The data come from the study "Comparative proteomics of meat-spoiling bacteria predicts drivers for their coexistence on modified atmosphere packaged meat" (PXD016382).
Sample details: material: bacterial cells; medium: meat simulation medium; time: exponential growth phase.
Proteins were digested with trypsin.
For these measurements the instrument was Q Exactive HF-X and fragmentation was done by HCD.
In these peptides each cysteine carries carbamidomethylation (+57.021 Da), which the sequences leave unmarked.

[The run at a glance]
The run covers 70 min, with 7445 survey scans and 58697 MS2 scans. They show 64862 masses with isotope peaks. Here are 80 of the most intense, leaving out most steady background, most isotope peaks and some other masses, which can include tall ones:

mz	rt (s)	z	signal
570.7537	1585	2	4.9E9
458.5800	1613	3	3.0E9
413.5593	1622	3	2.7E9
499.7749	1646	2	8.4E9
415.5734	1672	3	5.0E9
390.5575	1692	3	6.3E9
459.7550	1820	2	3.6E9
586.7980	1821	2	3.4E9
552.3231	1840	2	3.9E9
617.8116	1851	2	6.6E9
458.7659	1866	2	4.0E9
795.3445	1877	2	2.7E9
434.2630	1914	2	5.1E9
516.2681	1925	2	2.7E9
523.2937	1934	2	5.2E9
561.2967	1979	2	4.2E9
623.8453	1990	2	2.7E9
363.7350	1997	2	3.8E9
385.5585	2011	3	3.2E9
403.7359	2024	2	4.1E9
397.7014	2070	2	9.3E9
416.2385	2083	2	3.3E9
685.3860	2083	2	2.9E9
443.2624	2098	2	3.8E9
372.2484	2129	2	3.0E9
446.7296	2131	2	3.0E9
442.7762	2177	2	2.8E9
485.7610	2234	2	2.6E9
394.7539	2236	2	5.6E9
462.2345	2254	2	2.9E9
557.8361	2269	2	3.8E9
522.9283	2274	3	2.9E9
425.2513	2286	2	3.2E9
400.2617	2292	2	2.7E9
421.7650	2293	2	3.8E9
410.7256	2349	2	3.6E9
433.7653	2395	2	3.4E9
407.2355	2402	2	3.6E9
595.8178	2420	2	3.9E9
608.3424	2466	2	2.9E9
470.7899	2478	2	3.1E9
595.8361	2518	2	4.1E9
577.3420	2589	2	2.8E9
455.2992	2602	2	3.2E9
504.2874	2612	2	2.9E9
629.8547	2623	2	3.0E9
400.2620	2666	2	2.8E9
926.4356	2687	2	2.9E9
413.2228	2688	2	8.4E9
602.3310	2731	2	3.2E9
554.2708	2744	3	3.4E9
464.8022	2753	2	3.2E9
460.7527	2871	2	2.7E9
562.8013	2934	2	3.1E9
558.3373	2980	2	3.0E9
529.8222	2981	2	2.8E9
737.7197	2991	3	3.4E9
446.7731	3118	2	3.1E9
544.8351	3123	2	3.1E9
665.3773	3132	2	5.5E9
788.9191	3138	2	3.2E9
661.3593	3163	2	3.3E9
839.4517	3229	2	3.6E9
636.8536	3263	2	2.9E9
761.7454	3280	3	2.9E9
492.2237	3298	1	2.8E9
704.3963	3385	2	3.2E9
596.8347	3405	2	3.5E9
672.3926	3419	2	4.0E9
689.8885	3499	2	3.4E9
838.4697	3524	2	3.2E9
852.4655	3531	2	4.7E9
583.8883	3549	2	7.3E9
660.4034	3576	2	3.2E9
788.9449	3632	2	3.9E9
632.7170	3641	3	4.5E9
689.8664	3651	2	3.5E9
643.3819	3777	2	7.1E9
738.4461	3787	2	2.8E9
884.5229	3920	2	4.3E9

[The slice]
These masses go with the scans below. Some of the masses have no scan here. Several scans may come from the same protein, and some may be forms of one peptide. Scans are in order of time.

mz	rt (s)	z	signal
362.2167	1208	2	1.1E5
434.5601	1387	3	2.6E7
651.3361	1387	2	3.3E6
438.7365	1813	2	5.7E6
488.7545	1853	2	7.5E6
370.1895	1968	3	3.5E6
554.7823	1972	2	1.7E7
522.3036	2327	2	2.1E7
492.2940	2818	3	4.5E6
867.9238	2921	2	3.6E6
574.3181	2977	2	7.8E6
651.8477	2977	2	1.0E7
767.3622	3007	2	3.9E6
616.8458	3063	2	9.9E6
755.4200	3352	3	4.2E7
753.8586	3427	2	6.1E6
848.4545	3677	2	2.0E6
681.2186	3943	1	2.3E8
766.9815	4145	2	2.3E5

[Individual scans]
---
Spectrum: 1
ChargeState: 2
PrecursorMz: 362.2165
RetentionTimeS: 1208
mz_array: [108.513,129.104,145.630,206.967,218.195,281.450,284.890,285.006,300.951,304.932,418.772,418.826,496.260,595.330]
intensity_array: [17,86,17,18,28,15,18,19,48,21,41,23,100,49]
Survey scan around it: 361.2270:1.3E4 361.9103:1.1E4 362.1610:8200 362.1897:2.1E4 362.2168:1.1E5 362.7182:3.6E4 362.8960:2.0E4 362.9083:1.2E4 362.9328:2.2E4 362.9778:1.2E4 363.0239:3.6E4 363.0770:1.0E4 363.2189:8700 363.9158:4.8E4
Fragment annotation: 595.33 y6+
Ranked matches:
  KAVTPAH [0.60]
  another sequence or form [0.40]
Protein: Acetyltransferase (CNY62_03100, A0A291KJG0), if the peptide is right

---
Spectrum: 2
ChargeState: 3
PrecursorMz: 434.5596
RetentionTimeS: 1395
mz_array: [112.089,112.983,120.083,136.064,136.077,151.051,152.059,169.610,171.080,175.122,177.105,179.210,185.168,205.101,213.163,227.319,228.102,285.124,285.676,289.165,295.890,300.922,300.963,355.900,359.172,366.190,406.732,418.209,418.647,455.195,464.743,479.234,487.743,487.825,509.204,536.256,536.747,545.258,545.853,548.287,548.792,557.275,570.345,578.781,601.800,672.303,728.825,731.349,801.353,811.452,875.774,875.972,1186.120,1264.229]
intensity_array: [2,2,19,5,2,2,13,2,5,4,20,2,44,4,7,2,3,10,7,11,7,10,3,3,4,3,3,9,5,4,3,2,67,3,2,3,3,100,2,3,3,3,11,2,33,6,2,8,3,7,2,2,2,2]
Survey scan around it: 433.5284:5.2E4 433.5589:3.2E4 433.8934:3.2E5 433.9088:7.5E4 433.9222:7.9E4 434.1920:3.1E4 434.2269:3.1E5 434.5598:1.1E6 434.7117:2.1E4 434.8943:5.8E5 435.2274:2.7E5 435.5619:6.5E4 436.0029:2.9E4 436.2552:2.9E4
Fragment annotation: 545.26 y9++, 487.74 y8++, 185.17 a2+, 601.80 y10++, 289.17 y2+, 418.21 y3+, 731.35 y6+, 213.16 b2+, 175.12 y1+, 359.17 int. DSR, 536.75 y9-NH3++, 536.26 y9-H2O++, 479.23 y8-NH3++, 112.09 immonium R-NH3
Ranked matches:
  VIDSRPTDENR [0.99]
Protein: Transcriptional repressor NrdR (nrdR, A0A1D2JZX9)

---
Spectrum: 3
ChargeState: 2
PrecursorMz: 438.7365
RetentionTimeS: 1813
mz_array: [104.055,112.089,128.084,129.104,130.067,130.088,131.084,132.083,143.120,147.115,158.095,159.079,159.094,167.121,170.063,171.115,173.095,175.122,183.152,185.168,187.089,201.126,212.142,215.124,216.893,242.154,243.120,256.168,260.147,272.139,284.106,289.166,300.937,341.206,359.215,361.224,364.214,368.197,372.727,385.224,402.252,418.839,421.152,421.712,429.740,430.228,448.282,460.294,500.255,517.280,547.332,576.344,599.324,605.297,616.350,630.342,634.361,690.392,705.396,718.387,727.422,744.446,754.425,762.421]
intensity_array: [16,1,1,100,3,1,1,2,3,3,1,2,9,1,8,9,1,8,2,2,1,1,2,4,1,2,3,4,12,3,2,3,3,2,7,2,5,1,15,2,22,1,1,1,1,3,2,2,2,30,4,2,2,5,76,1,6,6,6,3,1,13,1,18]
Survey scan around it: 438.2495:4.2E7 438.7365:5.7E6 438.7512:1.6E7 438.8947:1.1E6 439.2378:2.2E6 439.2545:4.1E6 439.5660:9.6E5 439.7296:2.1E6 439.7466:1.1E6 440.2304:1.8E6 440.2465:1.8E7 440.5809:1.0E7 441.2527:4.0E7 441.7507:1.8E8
Fragment annotation: 159.09 immonium W, 690.39 y6+, 147.12 y1+, 430.23 precursor-NH3++, 284.11 b2-NH3+, 448.28 y4+, 576.34 y5+, 130.09 y1-NH3+
Ranked matches:
  WNQSTIK [0.55]
  another sequence or form [0.45]
Protein: DUF4097 domain-containing protein (CNY62_02700, A0A1D2LT64), if the peptide is right

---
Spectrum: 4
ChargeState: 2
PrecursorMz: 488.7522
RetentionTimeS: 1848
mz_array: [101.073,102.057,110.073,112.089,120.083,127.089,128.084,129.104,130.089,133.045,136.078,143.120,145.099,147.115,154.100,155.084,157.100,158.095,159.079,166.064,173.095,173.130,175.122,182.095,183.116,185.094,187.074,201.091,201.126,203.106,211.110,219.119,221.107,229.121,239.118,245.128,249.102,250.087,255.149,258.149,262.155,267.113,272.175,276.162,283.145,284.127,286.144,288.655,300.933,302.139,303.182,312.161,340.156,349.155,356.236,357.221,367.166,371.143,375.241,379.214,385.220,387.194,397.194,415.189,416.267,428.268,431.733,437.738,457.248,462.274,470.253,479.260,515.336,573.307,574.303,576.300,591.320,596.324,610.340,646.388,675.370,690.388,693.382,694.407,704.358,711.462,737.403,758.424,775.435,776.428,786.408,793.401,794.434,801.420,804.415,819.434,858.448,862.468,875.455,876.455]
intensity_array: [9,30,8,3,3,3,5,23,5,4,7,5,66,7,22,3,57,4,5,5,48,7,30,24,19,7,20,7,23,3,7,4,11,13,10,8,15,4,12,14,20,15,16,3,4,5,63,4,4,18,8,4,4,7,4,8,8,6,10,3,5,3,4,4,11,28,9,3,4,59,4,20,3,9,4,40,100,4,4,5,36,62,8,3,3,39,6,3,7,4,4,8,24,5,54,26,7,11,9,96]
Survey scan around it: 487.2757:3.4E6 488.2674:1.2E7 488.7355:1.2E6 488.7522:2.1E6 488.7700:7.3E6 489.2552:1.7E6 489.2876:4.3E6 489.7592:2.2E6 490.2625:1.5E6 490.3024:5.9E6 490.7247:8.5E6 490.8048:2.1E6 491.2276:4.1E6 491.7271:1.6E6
Fragment annotation: 145.10 a2+, 804.42 y6+, 173.10 b2+, 576.30 y4+, 675.37 y5+, 175.12 y1+, 102.06 immonium E, 302.14 b3+, 416.27 y3+, 875.46 y7+, 101.07 immonium Q, 303.18 y2+, 284.13 b3-H2O+, 158.10 y1-NH3+, 133.05 immonium C(cam), 786.41 y6-H2O+, 288.66 y4++, 155.08 b2-H2O+, 112.09 immonium R-NH3
Ranked matches:
  TAEVCLQR [0.90]
Protein: Replication-associated recombination protein A (rarA, A0A2X0QDE6)
Apparently also in the isolation window: VGEVESISR (2+, m/z 488.27): 157.10 b2+, 262.16 y2+, 286.14 b3+, 375.24 y3+, 462.27 y4+, 591.32 y5+, 690.39 y6+, 819.43 y7+, 876.46 y8+

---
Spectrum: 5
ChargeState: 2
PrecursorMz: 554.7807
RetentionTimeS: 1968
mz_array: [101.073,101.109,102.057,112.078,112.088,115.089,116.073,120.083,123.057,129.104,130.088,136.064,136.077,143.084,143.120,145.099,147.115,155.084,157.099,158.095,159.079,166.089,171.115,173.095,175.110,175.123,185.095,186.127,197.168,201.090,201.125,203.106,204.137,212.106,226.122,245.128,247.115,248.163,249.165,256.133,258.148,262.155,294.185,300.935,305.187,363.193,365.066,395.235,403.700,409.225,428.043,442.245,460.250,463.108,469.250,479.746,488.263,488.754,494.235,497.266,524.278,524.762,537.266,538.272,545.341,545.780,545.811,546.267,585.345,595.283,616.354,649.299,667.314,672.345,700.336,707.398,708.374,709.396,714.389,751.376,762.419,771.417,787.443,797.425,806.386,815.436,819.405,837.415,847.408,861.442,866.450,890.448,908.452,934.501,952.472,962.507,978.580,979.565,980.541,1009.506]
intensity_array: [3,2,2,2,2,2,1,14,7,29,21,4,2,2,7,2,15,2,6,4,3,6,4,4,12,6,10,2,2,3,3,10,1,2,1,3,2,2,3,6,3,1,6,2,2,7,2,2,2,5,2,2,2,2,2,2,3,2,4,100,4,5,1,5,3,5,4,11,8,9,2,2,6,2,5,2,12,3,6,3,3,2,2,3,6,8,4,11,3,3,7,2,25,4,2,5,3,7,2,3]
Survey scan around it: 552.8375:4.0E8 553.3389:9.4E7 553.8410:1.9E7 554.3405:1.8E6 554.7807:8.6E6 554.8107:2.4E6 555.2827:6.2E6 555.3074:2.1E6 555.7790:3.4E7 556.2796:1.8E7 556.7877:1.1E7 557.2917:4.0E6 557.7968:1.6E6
Fragment annotation: 497.27 y8++, 120.08 immonium F, 546.27 precursor-NH3++, 806.39 y6-NH3+, 667.31 y5+, 175.12 y1+, 409.23 y3+, 538.27 y4+, 700.34 b6+, 545.78 precursor-H2O++, 158.10 y1-NH3+, 245.13 y2-NH3+, 258.15 a3+, 847.41 b7+, 488.26 y8-H2O++, 488.75 y8-NH3++, 112.09 immonium R-NH3, 672.35 a6+, 102.06 immonium E, 649.30 y5-H2O+, 403.70 y6-NH3++, 442.25 b4+, 262.16 y2+
Ranked matches:
  DGIREEFSR [0.99]
Protein: Transcriptional repressor NrdR (nrdR, A0A1D2JZX9)
Apparently also in the isolation window: TTAELTMSEK (2+, m/z 555.78): 147.12 y1+, 203.11 b2+, 363.19 y3+, 494.24 y4+, 595.28 y5+, 708.37 y6+, 837.42 y7+, 908.45 y8+, 1009.51 y9+

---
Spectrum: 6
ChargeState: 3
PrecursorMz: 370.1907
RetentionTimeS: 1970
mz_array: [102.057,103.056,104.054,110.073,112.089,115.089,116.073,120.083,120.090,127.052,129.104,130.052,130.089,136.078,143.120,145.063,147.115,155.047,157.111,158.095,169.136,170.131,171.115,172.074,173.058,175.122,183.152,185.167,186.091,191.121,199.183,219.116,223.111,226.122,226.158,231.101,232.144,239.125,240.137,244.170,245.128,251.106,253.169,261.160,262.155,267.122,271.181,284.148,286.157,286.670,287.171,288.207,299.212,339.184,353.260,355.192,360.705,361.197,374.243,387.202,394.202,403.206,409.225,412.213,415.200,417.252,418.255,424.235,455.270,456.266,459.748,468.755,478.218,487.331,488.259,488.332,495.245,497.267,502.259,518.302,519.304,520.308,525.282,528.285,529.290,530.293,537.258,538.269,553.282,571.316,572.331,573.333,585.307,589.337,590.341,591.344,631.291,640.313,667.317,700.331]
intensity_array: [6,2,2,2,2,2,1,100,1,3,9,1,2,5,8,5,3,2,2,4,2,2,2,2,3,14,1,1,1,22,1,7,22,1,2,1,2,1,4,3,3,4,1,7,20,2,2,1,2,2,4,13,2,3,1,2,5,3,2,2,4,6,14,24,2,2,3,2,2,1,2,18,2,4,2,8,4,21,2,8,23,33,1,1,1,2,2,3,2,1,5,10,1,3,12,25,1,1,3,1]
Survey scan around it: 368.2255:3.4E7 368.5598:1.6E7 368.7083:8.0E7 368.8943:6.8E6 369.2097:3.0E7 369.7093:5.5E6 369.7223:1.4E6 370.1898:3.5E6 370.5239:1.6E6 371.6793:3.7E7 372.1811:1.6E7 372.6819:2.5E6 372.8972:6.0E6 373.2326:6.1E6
The same neutral mass as scan 5, at another charge and at about the same time. The peaks in common include that scan's b6+, y1+, y2+, y3+, y4+, y5+ and y8++.
Fragment annotation: 120.08 immonium F, 412.21 y6++, 497.27 y8++, 262.16 y2+, 468.76 y7++, 409.23 y3+, 175.12 y1+, 143.12 int. GI-CO, 102.06 immonium E, 403.21 y6-H2O++, 145.06 a2+, 158.10 y1-NH3+, 173.06 b2+, 667.32 y5+, 538.27 y4+, 245.13 y2-NH3+, 155.05 b2-H2O+, 112.09 immonium R-NH3, 459.75 y7-H2O++, 157.11 y1-H2O+, 488.26 y8-H2O++, 415.20 b7-H2O++, 171.12 int. GI, 553.28 b5-H2O+, 424.24 b4-H2O+, 286.16 int. RE, 456.27 int. GIRE, 700.33 b6+, 528.29 int. IREE
Ranked matches:
  DGIREEFSR [0.99]
Protein: Transcriptional repressor NrdR (nrdR, A0A1D2JZX9)

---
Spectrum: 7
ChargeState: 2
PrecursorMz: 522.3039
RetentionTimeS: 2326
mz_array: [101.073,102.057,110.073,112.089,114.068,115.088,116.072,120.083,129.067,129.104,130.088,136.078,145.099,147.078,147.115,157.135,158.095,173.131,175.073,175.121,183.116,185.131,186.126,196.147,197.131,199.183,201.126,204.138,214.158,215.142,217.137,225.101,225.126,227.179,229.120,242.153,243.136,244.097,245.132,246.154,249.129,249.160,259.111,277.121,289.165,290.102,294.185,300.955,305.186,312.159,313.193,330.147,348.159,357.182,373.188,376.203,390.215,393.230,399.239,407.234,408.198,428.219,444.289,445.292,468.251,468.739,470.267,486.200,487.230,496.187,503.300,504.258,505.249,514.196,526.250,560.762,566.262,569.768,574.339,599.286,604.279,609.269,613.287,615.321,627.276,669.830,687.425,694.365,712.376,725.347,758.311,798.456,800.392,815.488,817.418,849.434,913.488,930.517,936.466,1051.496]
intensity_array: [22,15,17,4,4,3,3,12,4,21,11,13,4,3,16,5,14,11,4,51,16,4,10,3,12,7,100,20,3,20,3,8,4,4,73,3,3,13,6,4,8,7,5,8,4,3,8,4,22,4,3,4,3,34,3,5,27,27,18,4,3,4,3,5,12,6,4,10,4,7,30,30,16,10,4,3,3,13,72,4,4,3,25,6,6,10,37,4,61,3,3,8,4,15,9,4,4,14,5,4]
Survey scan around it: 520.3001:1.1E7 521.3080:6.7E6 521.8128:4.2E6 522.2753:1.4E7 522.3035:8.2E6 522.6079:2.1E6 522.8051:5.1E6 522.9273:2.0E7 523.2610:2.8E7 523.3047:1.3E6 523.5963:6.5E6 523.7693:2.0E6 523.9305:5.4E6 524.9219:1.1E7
Fragment annotation: 201.13 a2+, 229.12 b2+, 574.34 y5+, 175.12 y1+, 687.43 y6+, 357.18 b3+, 503.30 y4+, 390.22 y3+, 101.07 immonium Q, 215.14 int. IT, 399.24 y7-H2O++, 815.49 y7+, 158.10 y1-NH3+, 930.52 y8+, 244.10 int. DQ, 197.13 int. IT-H2O, 798.46 y7-NH3+, 157.14 int. LA-CO, 428.22 int. DQLA, 112.09 immonium R-NH3, 470.27 b4+, 185.13 int. LA, 913.49 y8-NH3+, 289.17 y2+, 214.16 int. QL-CO, 242.15 int. QL, 313.19 int. QLA, 373.19 y3-NH3+
Ranked matches:
  LDQLAITNR [0.99]
Protein: DUF4097 domain-containing protein (CNY62_02700, A0A1D2LT64)
Apparently also in the isolation window: VEISSDSHPFYTGK (3+, m/z 522.93): 147.12 y1+, 204.14 y2+, 305.19 y3+, 468.25 y4+, 615.32 y5+, 712.38 y6+, 849.43 y7+, 936.47 y8+, 1051.50 y9+

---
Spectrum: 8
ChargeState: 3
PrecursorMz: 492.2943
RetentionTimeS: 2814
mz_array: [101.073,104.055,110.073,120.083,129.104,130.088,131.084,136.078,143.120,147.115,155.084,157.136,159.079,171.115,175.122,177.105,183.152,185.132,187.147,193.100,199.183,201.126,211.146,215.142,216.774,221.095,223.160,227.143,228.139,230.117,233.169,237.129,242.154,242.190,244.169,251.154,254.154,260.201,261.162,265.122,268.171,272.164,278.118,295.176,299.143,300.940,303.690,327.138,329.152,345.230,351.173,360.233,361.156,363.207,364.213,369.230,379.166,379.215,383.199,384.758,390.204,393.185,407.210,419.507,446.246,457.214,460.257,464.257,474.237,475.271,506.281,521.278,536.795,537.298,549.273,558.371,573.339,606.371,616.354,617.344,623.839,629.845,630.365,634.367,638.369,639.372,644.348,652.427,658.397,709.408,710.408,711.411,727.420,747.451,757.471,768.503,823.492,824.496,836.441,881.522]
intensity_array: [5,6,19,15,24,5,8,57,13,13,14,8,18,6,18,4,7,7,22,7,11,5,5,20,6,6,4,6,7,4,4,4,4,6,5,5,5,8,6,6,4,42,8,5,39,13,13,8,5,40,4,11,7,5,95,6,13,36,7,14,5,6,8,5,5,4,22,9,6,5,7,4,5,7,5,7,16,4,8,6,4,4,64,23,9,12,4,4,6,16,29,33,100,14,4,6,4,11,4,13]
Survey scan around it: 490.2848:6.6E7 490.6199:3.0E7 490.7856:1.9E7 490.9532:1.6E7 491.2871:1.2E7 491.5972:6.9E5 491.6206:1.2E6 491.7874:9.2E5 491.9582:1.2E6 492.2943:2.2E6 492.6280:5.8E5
Fragment annotation: 727.42 y7+, 364.21 y7++, 630.37 y6+, 136.08 immonium Y, 345.23 y3+, 710.41 y7-H2O+ 13C, 634.37 b5+, 460.26 y4+, 175.12 y1+, 573.34 y5+, 709.41 y7-H2O+, 747.45 b6+, 616.35 b5-H2O+, 383.20 int. PGLD, 617.34 b5-NH3+, 393.19 int. QTY, 242.19 b2+, 101.07 immonium Q, 268.17 int. LPG, 606.37 a5+, 521.28 int. KQTY
Ranked matches:
  LKQTYLPGLDGIR with an M+1 precursor [0.99]
Protein: Acetyltransferase (CNY62_03100, A0A291KJG0)

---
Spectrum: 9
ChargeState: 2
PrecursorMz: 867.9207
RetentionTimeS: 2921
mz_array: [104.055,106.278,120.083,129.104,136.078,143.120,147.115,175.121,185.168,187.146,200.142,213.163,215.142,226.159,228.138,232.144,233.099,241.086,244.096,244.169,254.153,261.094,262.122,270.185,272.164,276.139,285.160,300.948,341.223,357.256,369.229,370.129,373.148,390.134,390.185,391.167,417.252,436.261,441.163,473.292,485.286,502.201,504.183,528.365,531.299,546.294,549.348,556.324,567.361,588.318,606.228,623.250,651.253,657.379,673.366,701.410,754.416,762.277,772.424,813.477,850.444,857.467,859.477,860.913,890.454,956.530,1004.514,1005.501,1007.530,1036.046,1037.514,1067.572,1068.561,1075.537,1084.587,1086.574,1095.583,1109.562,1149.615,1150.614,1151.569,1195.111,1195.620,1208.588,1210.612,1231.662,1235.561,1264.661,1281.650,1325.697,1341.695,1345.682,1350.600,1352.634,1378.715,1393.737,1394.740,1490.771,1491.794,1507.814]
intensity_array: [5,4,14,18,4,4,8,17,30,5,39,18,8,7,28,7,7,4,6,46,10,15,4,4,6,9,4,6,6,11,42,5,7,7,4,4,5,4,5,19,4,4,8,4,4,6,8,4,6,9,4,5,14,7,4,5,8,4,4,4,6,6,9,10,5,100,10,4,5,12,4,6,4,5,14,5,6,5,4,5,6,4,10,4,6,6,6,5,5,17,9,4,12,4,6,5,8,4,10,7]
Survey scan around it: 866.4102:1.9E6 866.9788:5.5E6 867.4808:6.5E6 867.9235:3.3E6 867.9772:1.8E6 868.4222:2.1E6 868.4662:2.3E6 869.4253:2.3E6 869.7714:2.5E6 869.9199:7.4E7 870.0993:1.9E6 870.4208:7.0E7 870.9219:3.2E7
Fragment annotation: 956.53 y10+, 473.29 y5+, 175.12 y1+, 261.09 b2+, 120.08 immonium F, 651.25 b5+, 1084.59 y11+, 254.15 int. SAI-H2O, 859.48 y9+, 588.32 y6+, 504.18 b4+, 232.14 y2+, 233.10 a2+, 1067.57 y11-NH3+, 1231.66 y12+, 272.16 int. SAI, 244.10 int. DGA, 104.06 immonium M, 701.41 y7+, 390.19 int. NFQ, 391.17 int. ENF
Ranked matches:
  MEENFQPSAIDGAIGR [0.99]
Protein: Acetyltransferase (CNY62_03100, A0A291KJG0)
Apparently also in the isolation window: VLGNFGGGSVLM(ox)KPAAEGSGVTAGGPVR (3+, m/z 867.80): 213.16 b2+, 270.19 b3+, 531.30 b5+, 556.32 y6+, 657.38 y7+, 1086.57 y12+, 1325.70 y15+

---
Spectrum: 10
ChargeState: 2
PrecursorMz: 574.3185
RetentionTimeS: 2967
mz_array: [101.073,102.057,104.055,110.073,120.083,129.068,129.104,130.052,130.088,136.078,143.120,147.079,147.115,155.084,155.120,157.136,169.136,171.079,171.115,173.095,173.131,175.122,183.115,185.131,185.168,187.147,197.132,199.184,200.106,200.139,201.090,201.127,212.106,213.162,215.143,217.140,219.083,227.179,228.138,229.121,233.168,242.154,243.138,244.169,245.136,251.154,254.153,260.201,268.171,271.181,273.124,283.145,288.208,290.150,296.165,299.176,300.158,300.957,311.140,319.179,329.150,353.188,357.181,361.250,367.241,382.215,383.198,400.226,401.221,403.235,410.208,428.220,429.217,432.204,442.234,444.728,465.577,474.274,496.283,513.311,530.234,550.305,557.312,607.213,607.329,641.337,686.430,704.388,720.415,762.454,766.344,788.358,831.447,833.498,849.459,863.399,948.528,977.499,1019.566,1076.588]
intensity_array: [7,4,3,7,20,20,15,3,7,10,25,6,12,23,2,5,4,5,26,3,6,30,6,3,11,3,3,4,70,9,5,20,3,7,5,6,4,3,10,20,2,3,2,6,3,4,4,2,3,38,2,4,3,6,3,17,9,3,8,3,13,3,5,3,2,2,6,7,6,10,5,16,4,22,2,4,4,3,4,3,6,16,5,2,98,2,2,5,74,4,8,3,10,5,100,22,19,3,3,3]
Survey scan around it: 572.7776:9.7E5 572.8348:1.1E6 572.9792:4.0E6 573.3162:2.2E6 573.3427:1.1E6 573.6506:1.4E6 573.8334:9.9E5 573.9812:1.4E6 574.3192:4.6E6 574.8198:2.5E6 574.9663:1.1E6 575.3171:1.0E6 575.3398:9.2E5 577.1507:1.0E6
Fragment annotation: 849.46 y7+, 607.33 y5+, 720.42 y6+, 200.11 b3+, 271.18 a4+, 175.12 y1+, 171.12 int. AV, 143.12 int. AV-CO, 229.12 int. VE, 129.07 b2+, 120.08 immonium F, 201.13 int. VE-CO, 948.53 y8+, 299.18 b4+, 428.22 b5+, 550.31 y4+, 228.14 int. GAV, 403.24 y3+, 831.45 y7-H2O+, 300.16 int. AVE, 400.23 a5+, 101.07 a2+, 290.15 y2+, 215.14 int. EI-CO, 410.21 b5-H2O+, 357.18 int. GAVE, 102.06 immonium E, 1019.57 y9+, 1076.59 y10+, 243.14 int. EI, 273.12 y2-NH3+
Ranked matches:
  AGAVEIGFIDR [0.99]
Protein: BMC domain-containing protein (eutS, A0A1D2KX41)

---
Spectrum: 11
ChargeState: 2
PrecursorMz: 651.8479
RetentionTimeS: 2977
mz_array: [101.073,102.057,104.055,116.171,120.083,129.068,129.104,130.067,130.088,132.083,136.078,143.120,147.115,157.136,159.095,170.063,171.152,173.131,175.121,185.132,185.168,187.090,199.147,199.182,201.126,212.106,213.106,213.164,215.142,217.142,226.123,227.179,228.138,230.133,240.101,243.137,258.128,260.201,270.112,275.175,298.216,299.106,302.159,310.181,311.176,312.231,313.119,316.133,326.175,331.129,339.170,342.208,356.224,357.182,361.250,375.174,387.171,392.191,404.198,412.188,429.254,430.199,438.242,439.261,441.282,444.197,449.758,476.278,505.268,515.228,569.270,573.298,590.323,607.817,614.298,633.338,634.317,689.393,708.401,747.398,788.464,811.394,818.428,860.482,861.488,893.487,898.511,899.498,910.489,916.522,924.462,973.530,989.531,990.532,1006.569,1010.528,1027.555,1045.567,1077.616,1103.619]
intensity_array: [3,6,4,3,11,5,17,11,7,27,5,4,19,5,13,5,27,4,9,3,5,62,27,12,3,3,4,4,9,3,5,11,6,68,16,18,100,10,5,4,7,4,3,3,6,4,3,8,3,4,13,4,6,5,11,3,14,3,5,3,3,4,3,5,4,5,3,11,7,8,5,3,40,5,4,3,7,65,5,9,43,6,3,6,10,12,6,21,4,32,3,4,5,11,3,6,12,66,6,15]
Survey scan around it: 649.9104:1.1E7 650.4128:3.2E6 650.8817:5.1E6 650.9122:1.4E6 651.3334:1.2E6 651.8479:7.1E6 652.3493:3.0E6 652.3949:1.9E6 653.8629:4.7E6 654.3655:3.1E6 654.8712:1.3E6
Fragment annotation: 258.13 b2+, 230.13 a2+, 1045.57 y9+, 689.39 y6+, 788.46 y7+, 590.32 y5+, 916.52 y8+, 899.50 y8-NH3+, 147.12 y1+, 129.10 y1-H2O+, 387.17 b3+, 159.10 immonium W, 339.17 int. EQV-H2O, 1027.56 y9-H2O+, 476.28 y4+, 361.25 y3+, 260.20 y2+, 215.14 int. TL, 515.23 b4+, 316.13 int. WE, 130.09 y1-NH3+, 898.51 y8-H2O+, 102.06 immonium E, 228.14 int. QV, 607.82 y10-NH3++, 357.18 int. EQV, 444.20 int. WEQ, 614.30 b5+, 430.20 int. VNDT, 331.13 int. NDT, 449.76 y8-H2O++, 101.07 immonium Q, 573.30 y5-NH3+, 313.12 int. NDT-H2O
Ranked matches:
  AWEQVVNDTLK [0.99]
Protein: Acetyltransferase (CNY62_03100, A0A291KJG0)
Apparently also in the isolation window: VVIEIIETEQK (2+, m/z 650.88): 199.15 b2+, 275.18 y2+, 312.23 b3+, 505.27 y4+, 634.32 y5+, 747.40 y6+, 860.48 y7+, 989.53 y8+

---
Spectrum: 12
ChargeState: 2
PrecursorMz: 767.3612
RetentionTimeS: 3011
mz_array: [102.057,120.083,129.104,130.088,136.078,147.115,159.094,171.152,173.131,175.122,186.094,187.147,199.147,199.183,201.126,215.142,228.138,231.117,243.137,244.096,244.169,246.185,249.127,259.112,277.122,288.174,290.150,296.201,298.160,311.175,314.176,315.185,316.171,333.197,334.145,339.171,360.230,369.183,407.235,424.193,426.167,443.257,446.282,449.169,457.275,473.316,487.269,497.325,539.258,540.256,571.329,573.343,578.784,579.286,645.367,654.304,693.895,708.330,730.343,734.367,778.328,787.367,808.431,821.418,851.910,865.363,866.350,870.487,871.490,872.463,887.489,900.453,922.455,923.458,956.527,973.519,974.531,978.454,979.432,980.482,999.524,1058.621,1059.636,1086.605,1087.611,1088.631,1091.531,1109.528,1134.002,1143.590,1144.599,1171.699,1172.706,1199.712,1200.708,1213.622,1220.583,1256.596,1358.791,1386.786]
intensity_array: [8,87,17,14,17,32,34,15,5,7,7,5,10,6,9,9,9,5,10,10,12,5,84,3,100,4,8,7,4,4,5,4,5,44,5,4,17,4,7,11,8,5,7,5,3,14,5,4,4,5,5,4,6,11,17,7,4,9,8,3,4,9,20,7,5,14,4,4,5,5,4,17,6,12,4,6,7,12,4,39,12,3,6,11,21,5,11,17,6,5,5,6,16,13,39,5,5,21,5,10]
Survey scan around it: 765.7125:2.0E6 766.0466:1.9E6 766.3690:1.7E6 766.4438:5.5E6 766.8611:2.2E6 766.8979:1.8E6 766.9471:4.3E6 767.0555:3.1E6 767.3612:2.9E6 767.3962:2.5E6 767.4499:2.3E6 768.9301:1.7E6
Fragment annotation: 277.12 b2+, 120.08 immonium F, 249.13 a2+, 980.48 y9+, 147.12 y1+, 1256.60 y11+, 808.43 y7+, 136.08 immonium Y, 129.10 y1-H2O+, 360.23 y3+, 645.37 y6+, 1109.53 y10+, 473.32 y4+, 130.09 y1-NH3+, 923.46 y8+, 424.19 b3+, 228.14 int. IN, 102.06 immonium E, 246.19 y2+, 334.15 int. FEG, 259.11 b2-H2O+
Ranked matches:
  FEFEGDYGDINVK with an M+1 precursor [0.99]
Protein: DUF4097 domain-containing protein (CNY62_02700, A0A1D2LT64)

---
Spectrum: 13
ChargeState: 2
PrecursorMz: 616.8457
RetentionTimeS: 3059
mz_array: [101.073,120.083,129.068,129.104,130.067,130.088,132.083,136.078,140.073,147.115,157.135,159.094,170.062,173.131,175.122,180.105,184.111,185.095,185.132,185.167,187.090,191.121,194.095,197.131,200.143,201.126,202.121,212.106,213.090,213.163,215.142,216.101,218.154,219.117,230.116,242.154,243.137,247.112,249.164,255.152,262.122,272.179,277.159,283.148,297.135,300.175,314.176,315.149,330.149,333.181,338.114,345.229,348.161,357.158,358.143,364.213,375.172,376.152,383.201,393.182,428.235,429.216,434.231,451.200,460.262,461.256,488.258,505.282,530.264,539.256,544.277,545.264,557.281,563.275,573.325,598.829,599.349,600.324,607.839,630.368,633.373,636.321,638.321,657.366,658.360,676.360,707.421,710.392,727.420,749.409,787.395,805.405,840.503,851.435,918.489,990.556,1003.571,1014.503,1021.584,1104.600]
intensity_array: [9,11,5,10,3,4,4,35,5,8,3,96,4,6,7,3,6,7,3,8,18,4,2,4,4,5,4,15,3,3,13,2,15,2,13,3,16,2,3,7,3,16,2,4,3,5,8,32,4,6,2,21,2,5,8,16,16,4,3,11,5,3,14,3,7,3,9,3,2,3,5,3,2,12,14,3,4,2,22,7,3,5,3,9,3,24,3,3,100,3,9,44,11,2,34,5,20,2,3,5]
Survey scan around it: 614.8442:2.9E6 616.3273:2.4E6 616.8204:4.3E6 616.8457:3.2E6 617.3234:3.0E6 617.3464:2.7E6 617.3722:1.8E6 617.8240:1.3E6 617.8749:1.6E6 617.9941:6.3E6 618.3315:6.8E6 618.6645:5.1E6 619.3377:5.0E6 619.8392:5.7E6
Fragment annotation: 727.42 y7+, 136.08 immonium Y, 607.84 precursor-H2O++, 345.23 y3+, 1003.57 y9+, 364.21 y7++, 375.17 b3-H2O+, 212.11 b2-H2O+, 230.12 b2+, 840.50 y8+, 393.18 b3+, 101.07 a1+, 488.26 b4-H2O+, 460.26 y4+, 175.12 y1+, 630.37 y6+, 376.15 b3-NH3+, 202.12 a2+, 213.09 b2-NH3+, 383.20 int. PGLD, 710.39 y7-NH3+
Ranked matches:
  QTYLPGLDGIR [0.99]
Protein: Acetyltransferase (CNY62_03100, A0A291KJG0)
Apparently also in the isolation window: GAWLELETDAK (2+, m/z 616.82): 129.07 b2+, 147.12 y1+, 218.15 y2+, 315.15 b3+, 333.18 y3+, 428.24 b4+, 434.23 y4+, 557.28 b5+, 563.28 y5+, 676.36 y6+, 805.41 y7+, 918.49 y8+

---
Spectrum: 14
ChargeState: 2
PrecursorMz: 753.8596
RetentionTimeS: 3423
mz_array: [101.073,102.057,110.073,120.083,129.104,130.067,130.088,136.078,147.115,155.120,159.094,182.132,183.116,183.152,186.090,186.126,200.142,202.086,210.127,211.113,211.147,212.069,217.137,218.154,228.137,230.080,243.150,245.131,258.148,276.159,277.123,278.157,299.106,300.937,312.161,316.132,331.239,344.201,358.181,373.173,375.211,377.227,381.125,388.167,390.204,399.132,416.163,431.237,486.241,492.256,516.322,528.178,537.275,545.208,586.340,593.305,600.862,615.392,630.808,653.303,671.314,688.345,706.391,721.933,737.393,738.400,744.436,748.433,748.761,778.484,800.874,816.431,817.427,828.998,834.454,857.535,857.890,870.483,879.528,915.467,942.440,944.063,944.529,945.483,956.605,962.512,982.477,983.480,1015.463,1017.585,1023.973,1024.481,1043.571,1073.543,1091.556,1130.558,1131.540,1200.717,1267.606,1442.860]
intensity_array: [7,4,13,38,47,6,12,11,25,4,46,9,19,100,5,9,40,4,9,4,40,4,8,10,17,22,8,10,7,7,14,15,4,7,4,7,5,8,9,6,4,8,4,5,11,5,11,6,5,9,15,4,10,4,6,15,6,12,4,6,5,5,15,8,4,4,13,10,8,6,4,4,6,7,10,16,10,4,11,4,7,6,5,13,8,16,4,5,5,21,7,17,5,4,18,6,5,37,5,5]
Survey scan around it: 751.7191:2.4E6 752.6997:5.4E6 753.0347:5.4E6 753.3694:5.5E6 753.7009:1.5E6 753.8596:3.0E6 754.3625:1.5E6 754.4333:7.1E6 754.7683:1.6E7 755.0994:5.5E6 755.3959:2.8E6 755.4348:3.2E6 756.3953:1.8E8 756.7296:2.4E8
Fragment annotation: 129.10 y1-H2O+, 159.09 immonium W, 147.12 y1+, 230.08 b2+, 1091.56 y9+, 962.51 y8+, 706.39 y6+, 278.16 y2+, 593.31 y5+, 945.48 y8-NH3+, 130.09 y1-NH3+, 416.16 b3+, 834.45 y7+, 537.28 y9-H2O++, 492.26 y4+, 377.23 y3+, 101.07 immonium Q, 817.43 y7-NH3+, 1015.46 b8+, 399.13 b3-NH3+, 388.17 a3+, 528.18 b4-NH3+, 212.07 b2-H2O+, 545.21 b4+, 202.09 a2+, 102.06 immonium E, 630.81 y10-NH3++, 1073.54 y9-H2O+
Ranked matches:
  DNWEQQLTDVMK [0.99]
Protein: Uncharacterized protein (CNY62_02430, A0A1D2K9N0)

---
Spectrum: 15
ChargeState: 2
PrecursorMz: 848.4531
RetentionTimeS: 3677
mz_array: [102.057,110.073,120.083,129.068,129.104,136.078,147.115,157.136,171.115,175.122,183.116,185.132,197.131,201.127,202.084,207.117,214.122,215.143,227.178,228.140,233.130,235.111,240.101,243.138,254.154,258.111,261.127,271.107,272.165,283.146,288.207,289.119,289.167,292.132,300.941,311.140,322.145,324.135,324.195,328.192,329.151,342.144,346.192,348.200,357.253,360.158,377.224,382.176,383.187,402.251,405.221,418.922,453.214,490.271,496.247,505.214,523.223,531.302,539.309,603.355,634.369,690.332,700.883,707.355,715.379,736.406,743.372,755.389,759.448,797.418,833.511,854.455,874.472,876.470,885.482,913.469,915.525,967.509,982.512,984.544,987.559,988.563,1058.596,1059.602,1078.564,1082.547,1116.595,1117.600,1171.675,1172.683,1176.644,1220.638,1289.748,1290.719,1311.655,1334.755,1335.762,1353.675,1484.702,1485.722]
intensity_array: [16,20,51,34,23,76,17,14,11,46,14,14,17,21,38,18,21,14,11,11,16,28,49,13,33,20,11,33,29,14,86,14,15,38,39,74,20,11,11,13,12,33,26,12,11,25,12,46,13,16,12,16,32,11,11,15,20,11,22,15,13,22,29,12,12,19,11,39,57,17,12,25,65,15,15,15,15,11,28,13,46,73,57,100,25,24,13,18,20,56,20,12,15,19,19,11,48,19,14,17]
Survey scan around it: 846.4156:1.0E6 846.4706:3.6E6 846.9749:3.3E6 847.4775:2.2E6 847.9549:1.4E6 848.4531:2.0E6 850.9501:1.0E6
Fragment annotation: 1059.60 y10+ 13C, 288.21 y2+, 136.08 immonium Y, 988.56 y9+ 13C, 874.47 y8+, 1058.60 y10+, 759.45 y7+, 1172.68 y11+ 13C, 1335.76 y12+ 13C, 175.12 y1+, 987.56 y9+, 202.08 b2+, 342.14 b4-H2O+, 271.11 b3-H2O+, 360.16 b4+, 523.22 b5+, 322.15 int. SAY, 1171.68 y11+, 505.21 b5-H2O+, 603.36 y5+, 289.12 b3+, 707.36 b7+, 348.20 int. AYL, 1334.76 y12+, 261.13 a3+, 490.27 y4+
Ranked matches:
  SNSAYLAIDGVLSDIR with an M+2 precursor [0.99]
Protein: Replication-associated recombination protein A (rarA, A0A2X0QDE6)

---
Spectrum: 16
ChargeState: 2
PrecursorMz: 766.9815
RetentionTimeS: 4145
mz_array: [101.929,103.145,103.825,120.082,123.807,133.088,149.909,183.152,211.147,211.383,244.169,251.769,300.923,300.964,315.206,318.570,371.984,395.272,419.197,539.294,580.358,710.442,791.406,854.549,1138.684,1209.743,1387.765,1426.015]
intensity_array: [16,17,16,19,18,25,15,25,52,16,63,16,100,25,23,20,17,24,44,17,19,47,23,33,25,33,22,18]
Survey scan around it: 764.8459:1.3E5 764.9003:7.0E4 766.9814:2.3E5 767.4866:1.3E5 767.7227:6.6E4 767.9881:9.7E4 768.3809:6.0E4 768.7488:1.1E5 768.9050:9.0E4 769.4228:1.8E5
Fragment annotation: 244.17 y2+, 211.15 b2+, 710.44 y14++, 854.55 y8+, 1209.74 y12+, 1138.68 y11+, 183.15 a2+, 395.27 b4+, 315.21 y3+, 580.36 b6+
Ranked matches:
  IPLANAVIELALAPK [0.90]
Protein: Replication-associated recombination protein A (rarA, A0A2X0QDE6)

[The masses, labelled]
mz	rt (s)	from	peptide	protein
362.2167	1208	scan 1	KAVTPAH (uncertain)	Acetyltransferase (A0A291KJG0), if the peptide is right
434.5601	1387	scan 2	VIDSRPTDENR	nrdR
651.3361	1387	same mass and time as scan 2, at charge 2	VIDSRPTDENR	nrdR
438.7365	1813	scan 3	WNQSTIK (uncertain)	DUF4097 domain-containing protein (A0A1D2LT64), if the peptide is right
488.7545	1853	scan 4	TAEVCLQR	rarA
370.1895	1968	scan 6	DGIREEFSR	nrdR
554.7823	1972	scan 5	DGIREEFSR	nrdR
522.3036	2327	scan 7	LDQLAITNR	DUF4097 domain-containing protein (A0A1D2LT64)
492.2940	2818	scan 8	LKQTYLPGLDGIR with an M+1 precursor	Acetyltransferase (A0A291KJG0)
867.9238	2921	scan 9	MEENFQPSAIDGAIGR	Acetyltransferase (A0A291KJG0)
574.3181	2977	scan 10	AGAVEIGFIDR	eutS
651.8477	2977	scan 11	AWEQVVNDTLK	Acetyltransferase (A0A291KJG0)
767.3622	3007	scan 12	FEFEGDYGDINVK with an M+1 precursor	DUF4097 domain-containing protein (A0A1D2LT64)
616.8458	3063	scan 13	QTYLPGLDGIR	Acetyltransferase (A0A291KJG0)
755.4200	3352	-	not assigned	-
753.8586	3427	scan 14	DNWEQQLTDVMK	Uncharacterized protein (A0A1D2K9N0)
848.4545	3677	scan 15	SNSAYLAIDGVLSDIR with an M+2 precursor	rarA
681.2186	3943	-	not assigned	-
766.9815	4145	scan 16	IPLANAVIELALAPK	rarA

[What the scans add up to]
- Scans 2, 5 and 6: 2 peptides of Transcriptional repressor NrdR (nrdR, A0A1D2JZX9). These scans cover residues 13-23 and 55-63 of its 152 residues.
- Scans 4, 15 and 16: 3 peptides of Replication-associated recombination protein A (rarA, A0A2X0QDE6). These scans cover residues 223-230 and 317-347 of its 430 residues.
- Scans 7 and 12: 2 peptides of DUF4097 domain-containing protein (CNY62_02700, A0A1D2LT64). These scans cover residues 126-134 and 206-218 of its 312 residues. Scan 3 may belong here too.
- Scans 8, 9, 11 and 13: 4 peptides of Acetyltransferase (CNY62_03100, A0A291KJG0). These scans cover residues 5-17, 461-476 and 535-545 of its 599 residues. Scan 1 may belong here too.